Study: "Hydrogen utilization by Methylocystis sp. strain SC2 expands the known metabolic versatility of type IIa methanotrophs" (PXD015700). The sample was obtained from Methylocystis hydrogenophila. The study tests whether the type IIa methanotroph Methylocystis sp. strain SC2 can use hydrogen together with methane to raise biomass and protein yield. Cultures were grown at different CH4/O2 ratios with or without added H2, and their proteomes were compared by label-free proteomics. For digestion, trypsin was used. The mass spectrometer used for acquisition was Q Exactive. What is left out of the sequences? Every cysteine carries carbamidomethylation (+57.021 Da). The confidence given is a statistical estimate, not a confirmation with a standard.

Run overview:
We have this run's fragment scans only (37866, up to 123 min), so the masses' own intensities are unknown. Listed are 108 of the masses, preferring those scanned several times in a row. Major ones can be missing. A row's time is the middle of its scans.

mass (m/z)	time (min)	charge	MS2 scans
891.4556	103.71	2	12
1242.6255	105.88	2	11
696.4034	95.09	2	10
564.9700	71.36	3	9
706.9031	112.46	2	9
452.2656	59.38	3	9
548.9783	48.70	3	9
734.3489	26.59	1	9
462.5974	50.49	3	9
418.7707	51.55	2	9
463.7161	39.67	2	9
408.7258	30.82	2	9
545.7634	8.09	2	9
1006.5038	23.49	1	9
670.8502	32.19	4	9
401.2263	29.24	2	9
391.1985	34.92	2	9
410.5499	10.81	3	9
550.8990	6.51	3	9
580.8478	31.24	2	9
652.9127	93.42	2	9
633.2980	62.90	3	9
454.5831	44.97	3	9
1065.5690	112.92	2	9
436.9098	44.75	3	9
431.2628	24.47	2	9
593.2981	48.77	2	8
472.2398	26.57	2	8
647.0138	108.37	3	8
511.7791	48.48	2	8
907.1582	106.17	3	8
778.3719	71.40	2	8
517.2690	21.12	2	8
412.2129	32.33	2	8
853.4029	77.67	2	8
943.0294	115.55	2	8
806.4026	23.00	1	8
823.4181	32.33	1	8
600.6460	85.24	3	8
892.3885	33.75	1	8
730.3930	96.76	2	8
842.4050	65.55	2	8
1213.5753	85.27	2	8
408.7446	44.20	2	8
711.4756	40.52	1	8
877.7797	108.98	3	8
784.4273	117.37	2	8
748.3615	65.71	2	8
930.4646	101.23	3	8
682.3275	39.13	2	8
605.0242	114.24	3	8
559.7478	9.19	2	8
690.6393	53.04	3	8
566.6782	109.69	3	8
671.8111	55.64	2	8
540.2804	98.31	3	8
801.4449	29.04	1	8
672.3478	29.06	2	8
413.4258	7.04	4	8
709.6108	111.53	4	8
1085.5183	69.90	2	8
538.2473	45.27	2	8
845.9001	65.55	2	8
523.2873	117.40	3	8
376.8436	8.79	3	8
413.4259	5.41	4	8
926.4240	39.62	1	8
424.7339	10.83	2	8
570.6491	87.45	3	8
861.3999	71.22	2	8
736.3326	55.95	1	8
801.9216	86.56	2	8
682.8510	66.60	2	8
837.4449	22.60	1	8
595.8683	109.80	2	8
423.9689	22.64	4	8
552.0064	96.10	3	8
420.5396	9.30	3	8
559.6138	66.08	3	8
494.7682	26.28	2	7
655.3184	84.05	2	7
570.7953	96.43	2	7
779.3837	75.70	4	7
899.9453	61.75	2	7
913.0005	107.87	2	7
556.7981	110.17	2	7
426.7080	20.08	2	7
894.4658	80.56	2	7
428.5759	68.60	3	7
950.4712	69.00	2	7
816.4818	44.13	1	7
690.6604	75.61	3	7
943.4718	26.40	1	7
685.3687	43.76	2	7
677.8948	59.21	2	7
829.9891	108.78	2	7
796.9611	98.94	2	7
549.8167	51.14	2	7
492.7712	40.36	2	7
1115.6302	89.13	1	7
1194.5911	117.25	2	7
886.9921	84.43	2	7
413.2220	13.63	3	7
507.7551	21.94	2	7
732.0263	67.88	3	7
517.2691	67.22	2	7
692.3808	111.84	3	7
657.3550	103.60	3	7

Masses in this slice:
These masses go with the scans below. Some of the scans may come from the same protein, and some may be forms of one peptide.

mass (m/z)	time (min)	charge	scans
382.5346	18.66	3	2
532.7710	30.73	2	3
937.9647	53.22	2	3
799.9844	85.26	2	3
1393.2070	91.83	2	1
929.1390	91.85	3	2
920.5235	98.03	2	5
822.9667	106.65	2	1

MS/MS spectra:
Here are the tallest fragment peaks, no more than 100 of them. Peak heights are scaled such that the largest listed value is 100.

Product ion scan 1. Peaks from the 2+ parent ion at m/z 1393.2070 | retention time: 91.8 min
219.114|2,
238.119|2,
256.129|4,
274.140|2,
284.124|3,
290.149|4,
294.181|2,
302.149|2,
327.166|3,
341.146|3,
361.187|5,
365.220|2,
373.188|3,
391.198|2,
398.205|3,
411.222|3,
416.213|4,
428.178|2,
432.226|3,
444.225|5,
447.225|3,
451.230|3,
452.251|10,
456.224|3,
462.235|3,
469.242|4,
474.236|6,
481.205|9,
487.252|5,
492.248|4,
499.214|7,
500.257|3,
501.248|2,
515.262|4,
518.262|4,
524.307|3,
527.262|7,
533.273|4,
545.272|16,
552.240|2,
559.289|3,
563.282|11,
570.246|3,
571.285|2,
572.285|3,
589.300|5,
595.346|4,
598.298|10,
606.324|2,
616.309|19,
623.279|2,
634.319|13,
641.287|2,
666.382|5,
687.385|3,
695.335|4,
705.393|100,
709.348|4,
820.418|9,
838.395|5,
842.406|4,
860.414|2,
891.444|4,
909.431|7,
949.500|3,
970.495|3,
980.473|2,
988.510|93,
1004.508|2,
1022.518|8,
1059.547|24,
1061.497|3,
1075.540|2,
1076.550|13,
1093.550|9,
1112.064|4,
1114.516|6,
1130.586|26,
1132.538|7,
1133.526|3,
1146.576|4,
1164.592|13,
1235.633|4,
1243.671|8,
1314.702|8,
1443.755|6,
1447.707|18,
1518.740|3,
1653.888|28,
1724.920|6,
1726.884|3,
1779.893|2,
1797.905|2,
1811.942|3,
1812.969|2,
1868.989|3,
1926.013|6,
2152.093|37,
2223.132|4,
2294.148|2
Explained peaks:
294.181,y2+ +FK
365.220,y3+ +A
452.251,y4+ +S
705.393,y7+ +PGV
820.418,y8+ +D
988.510,y10+ +PA
1059.547,y11+ +A
1130.586,y12+ +A
1243.671,y13+ +I
1314.702,y14+ +A
1443.755,y15+ +E
1653.888,y17+ +PI
1724.920,y18+ +A
1811.942,y19+ +S
1868.989,y20+ +G
1926.013,y21+ +G
2152.093,y23+ +PE
1076.550,y23++
2223.132,y24+ +A
1112.064,y24++
2294.148,y25+ +A
274.140,b3+ +TTA
492.248,b5+ +FA
563.282,b6+ +A
634.319,b7+ +A
860.414,b9+ +PE
1061.497,b12+ +GGS
1132.538,b13+ +A
1726.884,b19+
1797.905,b20+ +A
687.385,y7-H2O+
970.495,y10-H2O+
256.129,b3-H2O+
474.236,b5-H2O+
545.272,b6-H2O+
616.309,b7-H2O+
842.406,b9-H2O+
1114.516,b13-H2O+
1779.893,b20-H2O+
606.324,a7+
219.114,int. AF
284.124,int. PEG
290.149,int. AFA
341.146,int. PEGG
361.187,int. AFAA
391.198,int. TAFA
411.222,int. APIE
428.178,int. PEGGS
499.214,int. PEGGSA
524.307,int. PIEAI
559.289,int. PGVSAF
595.346,int. PIEAIA
Possible sequences:
1) TTAFAAAPEGGSAPIEAIAAPADPGVSAFK (confident)

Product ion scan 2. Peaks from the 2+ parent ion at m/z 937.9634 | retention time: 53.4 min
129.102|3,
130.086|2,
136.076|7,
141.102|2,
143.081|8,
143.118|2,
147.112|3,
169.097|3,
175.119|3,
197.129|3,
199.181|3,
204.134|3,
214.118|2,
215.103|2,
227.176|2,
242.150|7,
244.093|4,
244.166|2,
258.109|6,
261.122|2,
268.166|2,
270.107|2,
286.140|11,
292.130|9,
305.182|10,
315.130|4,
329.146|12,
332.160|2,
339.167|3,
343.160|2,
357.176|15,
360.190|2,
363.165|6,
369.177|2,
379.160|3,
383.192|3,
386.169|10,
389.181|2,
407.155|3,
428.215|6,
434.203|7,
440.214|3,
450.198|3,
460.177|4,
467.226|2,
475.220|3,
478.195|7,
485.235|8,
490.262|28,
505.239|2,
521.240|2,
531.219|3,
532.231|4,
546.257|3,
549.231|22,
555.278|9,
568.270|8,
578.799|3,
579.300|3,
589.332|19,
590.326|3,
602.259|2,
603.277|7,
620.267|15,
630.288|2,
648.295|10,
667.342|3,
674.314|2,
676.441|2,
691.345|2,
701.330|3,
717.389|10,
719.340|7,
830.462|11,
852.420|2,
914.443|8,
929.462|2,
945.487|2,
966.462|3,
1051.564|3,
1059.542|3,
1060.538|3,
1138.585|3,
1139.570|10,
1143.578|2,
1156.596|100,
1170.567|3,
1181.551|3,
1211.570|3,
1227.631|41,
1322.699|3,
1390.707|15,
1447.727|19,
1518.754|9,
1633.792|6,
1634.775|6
Explained peaks:
147.112,y1+ +K
204.134,y2+ +G
305.182,y3+ +T
490.262,y5+ +GQ
589.332,y6+ +V
717.389,y7+ +Q
1059.542,y10+ +NDL
1156.596,y11+ +P
578.799,y11++
1227.631,y12+ +A
1390.707,y13+ +Y
1447.727,y14+ +G
1518.754,y15+ +A
1633.792,y16+ +D
143.081,b2+ +AA
242.150,b3+ +V
357.176,b4+ +D
428.215,b5+ +A
485.235,b6+ +G
648.295,b7+ +Y
719.340,b8+ +A
129.102,y1-H2O+
130.086,y1-NH3+
1138.585,y11-H2O+
1139.570,y11-NH3+
339.167,b4-H2O+
467.226,b6-H2O+
630.288,b7-H2O+
701.330,b8-H2O+
691.345,a8+
141.102,int. AP-CO
169.097,int. AP
215.103,int. VD
244.093,int. DAG
286.140,int. AVD
292.130,int. AGY
332.160,int. YAP
343.160,int. NDL
363.165,int. AGYA
389.181,int. GYAP
407.155,int. DAGY
440.214,int. PNDL
568.270,int. PNDLQ
667.342,int. PNDLQV
136.076,imm Y
579.300,y11++ iso1
1060.538,y10+ iso1
Possible sequences:
1) AAVDAGYAPNDLQVGQTGK (confident)

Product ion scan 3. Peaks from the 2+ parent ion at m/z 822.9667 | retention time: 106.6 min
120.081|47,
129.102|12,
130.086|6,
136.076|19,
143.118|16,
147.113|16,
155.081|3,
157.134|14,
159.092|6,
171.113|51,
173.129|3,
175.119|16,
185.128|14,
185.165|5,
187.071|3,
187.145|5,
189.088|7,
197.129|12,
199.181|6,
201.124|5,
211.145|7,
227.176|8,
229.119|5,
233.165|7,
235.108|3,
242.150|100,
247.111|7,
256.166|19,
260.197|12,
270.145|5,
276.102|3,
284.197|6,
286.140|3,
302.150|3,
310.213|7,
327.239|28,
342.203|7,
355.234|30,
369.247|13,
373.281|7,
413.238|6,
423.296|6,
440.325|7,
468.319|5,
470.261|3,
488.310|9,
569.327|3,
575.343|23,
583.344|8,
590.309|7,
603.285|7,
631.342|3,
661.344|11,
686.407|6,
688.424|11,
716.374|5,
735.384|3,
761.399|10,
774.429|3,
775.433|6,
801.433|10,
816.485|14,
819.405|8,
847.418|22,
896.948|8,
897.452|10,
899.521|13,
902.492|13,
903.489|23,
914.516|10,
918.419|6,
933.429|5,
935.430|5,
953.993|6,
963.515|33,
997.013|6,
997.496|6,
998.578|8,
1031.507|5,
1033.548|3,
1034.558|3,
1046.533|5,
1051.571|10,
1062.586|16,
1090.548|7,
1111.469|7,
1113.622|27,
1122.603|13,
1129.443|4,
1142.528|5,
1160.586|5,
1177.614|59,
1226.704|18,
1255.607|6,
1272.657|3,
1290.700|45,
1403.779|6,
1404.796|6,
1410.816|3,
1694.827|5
Explained peaks:
147.113,y1+ +K
260.197,y2+ +I
373.281,y3+ +I
488.310,y4+ +D
575.343,y5+ +S
688.424,y6+ +I
816.485,y7+ +Q
963.515,y8+ +M[+15.9949]
1062.586,y9+ +V
1177.614,y10+ +D
1290.700,y11+ +L
1403.779,y12+ +L
171.113,b2+ +VA
242.150,b3+ +A
355.234,b4+ +L
468.319,b5+ +L
583.344,b6+ +D
1272.657,b12+
129.102,y1-H2O+
130.086,y1-NH3+
899.521,y8-CH4SO+
1113.622,y10-CH4SO+
1160.586,y10-NH3+
1226.704,y11-CH4SO+
1410.816,y13-CH4SO+
143.118,a2+
327.239,a4+
440.325,a5+
157.134,int. AL-CO
173.129,int. IS-CO
185.128,int. AL
199.181,int. LL-CO
201.124,int. IS
227.176,int. LL
229.119,int. LD
247.111,int. VM[+15.9949]
256.166,int. AAL
276.102,int. M[+15.9949]Q
342.203,int. LLD
369.247,int. AALL
413.238,int. ALLD
Possible sequences:
1) VAALLDVM[+15.9949]QISDIIK (confident)

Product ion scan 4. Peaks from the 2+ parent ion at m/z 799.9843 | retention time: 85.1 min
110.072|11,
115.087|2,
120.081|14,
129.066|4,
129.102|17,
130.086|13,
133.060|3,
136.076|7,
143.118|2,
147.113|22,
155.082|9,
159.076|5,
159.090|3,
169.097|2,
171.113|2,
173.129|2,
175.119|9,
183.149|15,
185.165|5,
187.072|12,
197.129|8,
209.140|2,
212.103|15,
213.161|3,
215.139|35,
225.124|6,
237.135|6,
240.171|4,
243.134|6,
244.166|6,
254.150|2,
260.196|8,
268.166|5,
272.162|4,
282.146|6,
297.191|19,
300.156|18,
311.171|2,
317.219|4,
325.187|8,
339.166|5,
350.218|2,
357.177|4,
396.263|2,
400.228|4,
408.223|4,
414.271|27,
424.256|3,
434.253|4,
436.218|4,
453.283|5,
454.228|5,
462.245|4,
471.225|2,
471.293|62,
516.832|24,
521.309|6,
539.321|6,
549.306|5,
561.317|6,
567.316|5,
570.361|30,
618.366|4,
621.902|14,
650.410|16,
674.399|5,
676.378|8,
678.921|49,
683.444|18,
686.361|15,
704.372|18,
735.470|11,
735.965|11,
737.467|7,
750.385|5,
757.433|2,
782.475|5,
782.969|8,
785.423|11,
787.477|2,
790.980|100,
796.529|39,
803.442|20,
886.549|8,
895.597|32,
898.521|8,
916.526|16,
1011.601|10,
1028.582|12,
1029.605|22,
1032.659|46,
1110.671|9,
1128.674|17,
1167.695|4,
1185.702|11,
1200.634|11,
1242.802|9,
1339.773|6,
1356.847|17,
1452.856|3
Explained peaks:
147.113,y1+ +K
260.196,y2+ +L
317.219,y3+ +G
414.271,y4+ +P
471.293,y5+ +G
570.361,y6+ +V
683.444,y7+ +I
796.529,y8+ +L
895.597,y9+ +V
1032.659,y10+ +H
516.832,y10++
1242.802,y12+ +PI
621.902,y12++
650.410,y13++ +G
1356.847,y14+ +G
678.921,y14++
735.470,y15++ +I
243.134,b2+ +EI
300.156,b3+ +G
357.177,b4+ +G
454.228,b5+ +P
567.316,b6+ +I
704.372,b7+ +H
803.442,b8+ +V
916.526,b9+ +L
1029.605,b10+ +I
1128.674,b11+ +V
1185.702,b12+ +G
1339.773,b14+ +PG
1452.856,b15+ +L
129.102,y1-H2O+
130.086,y1-NH3+
396.263,y4-H2O+
225.124,b2-H2O+
282.146,b3-H2O+
339.166,b4-H2O+
436.218,b5-H2O+
549.306,b6-H2O+
686.361,b7-H2O+
785.423,b8-H2O+
898.521,b9-H2O+
1011.601,b10-H2O+
1110.671,b11-H2O+
1167.695,b12-H2O+
215.139,a2+
272.162,a3+
539.321,a6+
676.378,a7+
790.980,p-H2O++
143.118,int. IG-CO
155.082,int. GP
171.113,int. IG
185.165,int. VL-CO
209.140,int. HV-CO
212.103,int. GGP
213.161,int. VL
237.135,int. HV
254.150,int. VGP
268.166,int. GPI
311.171,int. VGPG
325.187,int. IGGP
350.218,int. IHV
110.072,imm H
Possible sequences:
1) EIGGPIHVLIVGPGLK (confident)

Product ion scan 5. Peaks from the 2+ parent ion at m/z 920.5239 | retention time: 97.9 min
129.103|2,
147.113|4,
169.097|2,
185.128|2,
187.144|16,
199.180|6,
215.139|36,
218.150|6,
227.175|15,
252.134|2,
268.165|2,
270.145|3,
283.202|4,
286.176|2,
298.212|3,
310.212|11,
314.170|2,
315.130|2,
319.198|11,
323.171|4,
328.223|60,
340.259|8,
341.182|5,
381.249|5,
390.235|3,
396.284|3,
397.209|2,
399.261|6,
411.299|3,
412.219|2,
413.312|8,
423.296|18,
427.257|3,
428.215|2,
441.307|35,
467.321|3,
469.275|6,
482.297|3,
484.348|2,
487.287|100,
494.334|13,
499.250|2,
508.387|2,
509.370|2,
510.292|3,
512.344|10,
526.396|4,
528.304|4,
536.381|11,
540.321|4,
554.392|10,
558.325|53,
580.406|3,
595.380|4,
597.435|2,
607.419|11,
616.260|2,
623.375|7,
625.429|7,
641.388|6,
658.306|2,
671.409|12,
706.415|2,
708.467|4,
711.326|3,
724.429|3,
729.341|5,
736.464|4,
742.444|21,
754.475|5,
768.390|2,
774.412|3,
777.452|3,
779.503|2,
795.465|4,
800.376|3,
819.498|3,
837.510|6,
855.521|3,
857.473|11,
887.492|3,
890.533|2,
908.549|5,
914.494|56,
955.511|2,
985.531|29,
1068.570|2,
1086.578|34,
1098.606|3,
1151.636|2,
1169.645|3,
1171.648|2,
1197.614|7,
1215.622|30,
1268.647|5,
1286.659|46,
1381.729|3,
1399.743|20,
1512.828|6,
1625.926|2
Explained peaks:
147.113,y1+ +K
218.150,y2+ +A
319.198,y3+ +T
390.235,y4+ +A
487.287,y5+ +P
558.325,y6+ +A
671.409,y7+ +I
742.444,y8+ +A
857.473,y9+ +D
914.494,y10+ +G
985.531,y11+ +A
1086.578,y12+ +T
1215.622,y13+ +E
1286.659,y14+ +A
1399.743,y15+ +L
1512.828,y16+ +L
215.139,b2+ +TI
328.223,b3+ +L
441.307,b4+ +L
554.392,b5+ +L
625.429,b6+ +A
754.475,b7+ +E
855.521,b8+ +T
1098.606,b11+ +AGD
1169.645,b12+ +A
129.103,y1-H2O+
469.275,y5-H2O+
724.429,y8-H2O+
1068.570,y12-H2O+
1197.614,y13-H2O+
1268.647,y14-H2O+
1381.729,y15-H2O+
310.212,b3-H2O+
423.296,b4-H2O+
536.381,b5-H2O+
607.419,b6-H2O+
736.464,b7-H2O+
837.510,b8-H2O+
908.549,b9-H2O+
1151.636,b12-H2O+
187.144,a2+
413.312,a4+
526.396,a5+
597.435,a6+
169.097,int. AP
185.128,int. LA
199.180,int. IL-CO
227.175,int. IL
252.134,int. PAT-H2O
270.145,int. PAT
298.212,int. LLA
314.170,int. LAE
315.130,int. AGDA
340.259,int. ILL
341.182,int. APAT
411.299,int. LLLA
427.257,int. LLAE
Possible sequences:
1) TILLLAETAGDAIAPATAK (confident)

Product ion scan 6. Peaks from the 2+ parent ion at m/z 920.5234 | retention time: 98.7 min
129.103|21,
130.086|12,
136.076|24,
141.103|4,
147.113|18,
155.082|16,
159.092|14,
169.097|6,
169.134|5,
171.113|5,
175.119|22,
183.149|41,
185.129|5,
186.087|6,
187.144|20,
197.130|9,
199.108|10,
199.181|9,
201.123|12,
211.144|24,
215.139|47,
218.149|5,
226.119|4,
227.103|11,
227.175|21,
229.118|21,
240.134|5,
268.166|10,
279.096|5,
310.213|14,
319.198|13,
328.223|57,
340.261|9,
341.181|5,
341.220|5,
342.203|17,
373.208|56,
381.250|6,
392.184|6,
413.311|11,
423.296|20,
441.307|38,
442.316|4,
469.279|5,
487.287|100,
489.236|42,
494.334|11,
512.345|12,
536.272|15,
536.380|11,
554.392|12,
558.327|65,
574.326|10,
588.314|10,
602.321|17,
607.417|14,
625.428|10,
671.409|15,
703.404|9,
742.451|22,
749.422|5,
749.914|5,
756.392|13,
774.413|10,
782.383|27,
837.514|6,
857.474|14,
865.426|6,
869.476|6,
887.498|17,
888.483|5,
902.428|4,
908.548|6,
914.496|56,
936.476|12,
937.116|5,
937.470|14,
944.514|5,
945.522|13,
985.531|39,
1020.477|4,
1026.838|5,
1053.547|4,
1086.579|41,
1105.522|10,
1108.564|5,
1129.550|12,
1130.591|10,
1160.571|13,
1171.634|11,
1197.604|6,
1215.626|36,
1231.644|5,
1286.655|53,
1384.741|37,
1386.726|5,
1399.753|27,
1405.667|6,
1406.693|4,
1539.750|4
Same precursor as scan 5. Recurring here: that scan's y8+, y9+, y10+, y11+, y12+, y13+, y14+ and y15+.
Explained peaks:
147.113,y1+ +K
218.149,y2+ +A
319.198,y3+ +T
487.287,y5+ +PA
558.327,y6+ +A
671.409,y7+ +I
742.451,y8+ +A
857.474,y9+ +D
914.496,y10+ +G
985.531,y11+ +A
1086.579,y12+ +T
1215.626,y13+ +E
1286.655,y14+ +A
1399.753,y15+ +L
215.139,b2+ +TI
328.223,b3+ +L
441.307,b4+ +L
554.392,b5+ +L
625.428,b6+ +A
129.103,y1-H2O+
130.086,y1-NH3+
201.123,y2-NH3+
373.208,y4-NH3+
469.279,y5-H2O+
1197.604,y13-H2O+
197.130,b2-H2O+
310.213,b3-H2O+
423.296,b4-H2O+
536.380,b5-H2O+
607.417,b6-H2O+
837.514,b8-H2O+
908.548,b9-H2O+
187.144,a2+
413.311,a4+
141.103,int. AP-CO
169.097,int. AP
185.129,int. LA
199.181,int. IL-CO
227.175,int. IL
240.134,int. APA
340.261,int. ILL
341.181,int. APAT
Possible sequences:
1) TILLLAETAGDAIAPATAK (confident)

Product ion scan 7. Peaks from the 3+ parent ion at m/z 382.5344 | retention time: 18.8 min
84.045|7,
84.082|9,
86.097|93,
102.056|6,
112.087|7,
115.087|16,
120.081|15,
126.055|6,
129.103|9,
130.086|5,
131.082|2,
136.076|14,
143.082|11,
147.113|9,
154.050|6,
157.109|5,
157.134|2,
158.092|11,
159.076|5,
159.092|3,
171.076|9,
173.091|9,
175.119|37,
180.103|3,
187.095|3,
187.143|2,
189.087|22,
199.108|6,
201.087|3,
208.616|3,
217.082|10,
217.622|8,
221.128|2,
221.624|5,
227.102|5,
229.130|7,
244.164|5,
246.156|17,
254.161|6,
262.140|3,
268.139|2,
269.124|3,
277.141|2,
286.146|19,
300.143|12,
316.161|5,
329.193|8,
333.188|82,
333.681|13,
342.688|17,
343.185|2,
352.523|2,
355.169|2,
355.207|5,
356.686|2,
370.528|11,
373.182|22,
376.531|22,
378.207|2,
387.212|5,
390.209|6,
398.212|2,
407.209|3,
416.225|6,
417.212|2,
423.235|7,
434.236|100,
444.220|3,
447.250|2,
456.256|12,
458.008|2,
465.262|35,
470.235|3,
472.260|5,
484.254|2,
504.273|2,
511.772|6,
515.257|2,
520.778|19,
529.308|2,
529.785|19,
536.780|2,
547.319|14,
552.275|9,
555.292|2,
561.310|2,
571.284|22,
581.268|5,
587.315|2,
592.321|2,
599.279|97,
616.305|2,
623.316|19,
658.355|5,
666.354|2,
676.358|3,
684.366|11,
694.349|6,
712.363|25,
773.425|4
Explained peaks:
175.119,y1+ +R
246.156,y2+ +A
333.188,y3+ +S
434.236,y4+ +T
217.622,y4++
547.319,y5+ +L
676.358,y6+ +E
387.212,y7++ +P
465.262,y8++ +R
529.785,y9++ +E
217.082,b2+ +SE
373.182,b3+ +R
187.095,b3++
470.235,b4+ +P
599.279,b5+ +E
300.143,b5++
712.363,b6+ +L
356.686,b6++
407.209,b7++ +T
157.109,y1-H2O+
158.092,y1-NH3+
229.130,y2-NH3+
316.161,y3-NH3+
416.225,y4-H2O+
417.212,y4-NH3+
208.616,y4-H2O++
529.308,y5-H2O+
658.355,y6-H2O+
378.207,y7-H2O++
456.256,y8-H2O++
520.778,y9-H2O++
355.169,b3-H2O+
581.268,b5-H2O+
694.349,b6-H2O+
189.087,a2+
571.284,a5+
684.366,a6+
376.531,p-H2O+++
131.082,int. SA-CO
159.076,int. SA
199.108,int. PE-CO
227.102,int. PE
254.161,int. RP
84.045,imm E-H2O
86.097,imm L/I
102.056,imm E
112.087,imm R-NH3
Possible sequences:
1) SERPELTSAR (confident)

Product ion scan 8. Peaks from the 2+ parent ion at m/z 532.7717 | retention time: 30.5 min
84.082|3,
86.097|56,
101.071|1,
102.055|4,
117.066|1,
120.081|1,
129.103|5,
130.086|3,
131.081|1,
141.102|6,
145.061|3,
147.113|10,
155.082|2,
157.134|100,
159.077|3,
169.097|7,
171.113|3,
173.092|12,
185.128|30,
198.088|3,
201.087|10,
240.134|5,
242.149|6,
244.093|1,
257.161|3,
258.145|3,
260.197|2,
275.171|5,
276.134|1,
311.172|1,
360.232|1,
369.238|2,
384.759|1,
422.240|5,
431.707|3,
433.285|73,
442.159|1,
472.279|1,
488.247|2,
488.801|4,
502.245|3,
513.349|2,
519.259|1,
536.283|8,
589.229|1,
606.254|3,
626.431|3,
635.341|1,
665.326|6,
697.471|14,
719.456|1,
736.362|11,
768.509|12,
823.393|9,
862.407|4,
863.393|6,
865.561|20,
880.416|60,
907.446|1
Explained peaks:
147.113,y1+ +K
275.171,y2+ +Q
422.240,y3+ +F
536.283,y4+ +N
665.326,y5+ +E
736.362,y6+ +A
823.393,y7+ +S
880.416,y8+ +G
185.128,b2+ +AL
242.149,b3+ +G
129.103,y1-H2O+
130.086,y1-NH3+
257.161,y2-H2O+
258.145,y2-NH3+
519.259,y4-NH3+
862.407,y8-H2O+
863.393,y8-NH3+
431.707,y8-H2O++
488.247,y9-H2O++
311.172,b4-H2O+
157.134,a2+
117.066,int. GS-CO
131.081,int. SA-CO
145.061,int. GS
159.077,int. SA
171.113,int. LG
244.093,int. EN
276.134,int. FQ
84.082,imm K-NH3
86.097,imm L/I
101.071,imm Q
102.055,imm E
120.081,imm F
Possible sequences:
1) ALGSAENFQK (confident)
Another precursor seems to contribute: AEPAAIRPIK [z=2] - b2+ 201.087, y2+ 260.197, y4+ 513.349, y5+ 626.431, y6+ 697.471, y7+ 768.509, y8+ 865.561

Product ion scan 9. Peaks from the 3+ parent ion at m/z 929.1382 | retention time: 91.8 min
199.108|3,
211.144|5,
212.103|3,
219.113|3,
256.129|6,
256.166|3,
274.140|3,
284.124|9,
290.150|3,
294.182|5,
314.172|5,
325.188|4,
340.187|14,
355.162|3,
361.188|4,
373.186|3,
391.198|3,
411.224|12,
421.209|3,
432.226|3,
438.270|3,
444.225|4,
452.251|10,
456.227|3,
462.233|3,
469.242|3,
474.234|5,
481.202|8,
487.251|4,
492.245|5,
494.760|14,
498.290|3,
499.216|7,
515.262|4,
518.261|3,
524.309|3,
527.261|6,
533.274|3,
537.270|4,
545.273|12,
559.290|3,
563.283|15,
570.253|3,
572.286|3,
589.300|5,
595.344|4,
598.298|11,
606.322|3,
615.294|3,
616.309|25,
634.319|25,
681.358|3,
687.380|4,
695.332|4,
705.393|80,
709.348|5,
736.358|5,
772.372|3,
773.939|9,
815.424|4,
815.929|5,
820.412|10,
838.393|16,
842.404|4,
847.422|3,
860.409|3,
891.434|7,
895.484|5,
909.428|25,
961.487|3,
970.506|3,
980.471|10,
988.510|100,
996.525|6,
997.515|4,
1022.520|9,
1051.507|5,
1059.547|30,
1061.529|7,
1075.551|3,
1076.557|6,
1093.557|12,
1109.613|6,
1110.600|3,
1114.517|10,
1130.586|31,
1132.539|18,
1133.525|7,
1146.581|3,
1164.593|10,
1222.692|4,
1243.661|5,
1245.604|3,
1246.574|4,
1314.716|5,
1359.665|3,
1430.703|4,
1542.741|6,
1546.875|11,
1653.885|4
Same neutral mass as scan 1, at another charge and at about the same time. The peaks in common include that scan's y8+, y10+, y11+, y12+, y13+, y14+, y17+ and y23++.
Explained peaks:
294.182,y2+ +FK
452.251,y4+ +SA
705.393,y7+ +PGV
820.412,y8+ +D
988.510,y10+ +PA
494.760,y10++
1059.547,y11+ +A
1130.586,y12+ +A
1243.661,y13+ +I
1314.716,y14+ +A
1653.885,y17+ +PIE
1076.557,y23++
274.140,b3+ +TTA
421.209,b4+ +F
492.245,b5+ +A
563.283,b6+ +A
634.319,b7+ +A
860.409,b9+ +PE
1132.539,b13+
1542.741,b17+
687.380,y7-H2O+
970.506,y10-H2O+
256.129,b3-H2O+
474.234,b5-H2O+
545.273,b6-H2O+
616.309,b7-H2O+
842.404,b9-H2O+
1114.517,b13-H2O+
606.322,a7+
211.144,int. PI
219.113,int. AF
256.166,int. AIA
284.124,int. PEG
290.150,int. AFA
314.172,int. IEA
340.187,int. PIE
355.162,int. APEG
361.188,int. AFAA
391.198,int. TAFA
411.224,int. APIE
499.216,int. PEGGSA
524.309,int. PIEAI
537.270,int. PADPGV
559.290,int. PGVSAF
595.344,int. PIEAIA
Possible sequences:
1) TTAFAAAPEGGSAPIEAIAAPADPGVSAFK (confident)

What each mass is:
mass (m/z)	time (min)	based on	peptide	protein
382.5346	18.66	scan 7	SERPELTSAR	Electron transfer flavoprotein subunit alpha/FixB family protein (A0ABX6EHE6)
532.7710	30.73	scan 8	ALGSAENFQK	Electron transfer flavoprotein subunit alpha/FixB family protein (A0ABX6EHE6)
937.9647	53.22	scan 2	AAVDAGYAPNDLQVGQTGK	Electron transfer flavoprotein subunit alpha/FixB family protein (A0ABX6EHE6)
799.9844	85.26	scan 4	EIGGPIHVLIVGPGLK	Electron transfer flavoprotein subunit alpha/FixB family protein (A0ABX6EHE6)
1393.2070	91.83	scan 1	TTAFAAAPEGGSAPIEAIAAPADPGVSAFK	Electron transfer flavoprotein subunit alpha/FixB family protein (A0ABX6EHE6)
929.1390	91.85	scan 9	TTAFAAAPEGGSAPIEAIAAPADPGVSAFK	Electron transfer flavoprotein subunit alpha/FixB family protein (A0ABX6EHE6)
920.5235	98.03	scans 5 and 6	TILLLAETAGDAIAPATAK	Electron transfer flavoprotein subunit alpha/FixB family protein (A0ABX6EHE6)
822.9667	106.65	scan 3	VAALLDVM[+15.9949]QISDIIK	Electron transfer flavoprotein subunit alpha/FixB family protein (A0ABX6EHE6)

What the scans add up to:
- Scans 1, 2, 3, 4, 5, 6, 7, 8 and 9: 7 peptides of Electron transfer flavoprotein subunit alpha/FixB family protein (F7D13_09245, A0ABX6EHE6, Methylocystis rosea). These scans cover residues 2-20, 27-42, 102-116, 149-178, 185-194, 202-211 and 229-247 of its 314 residues.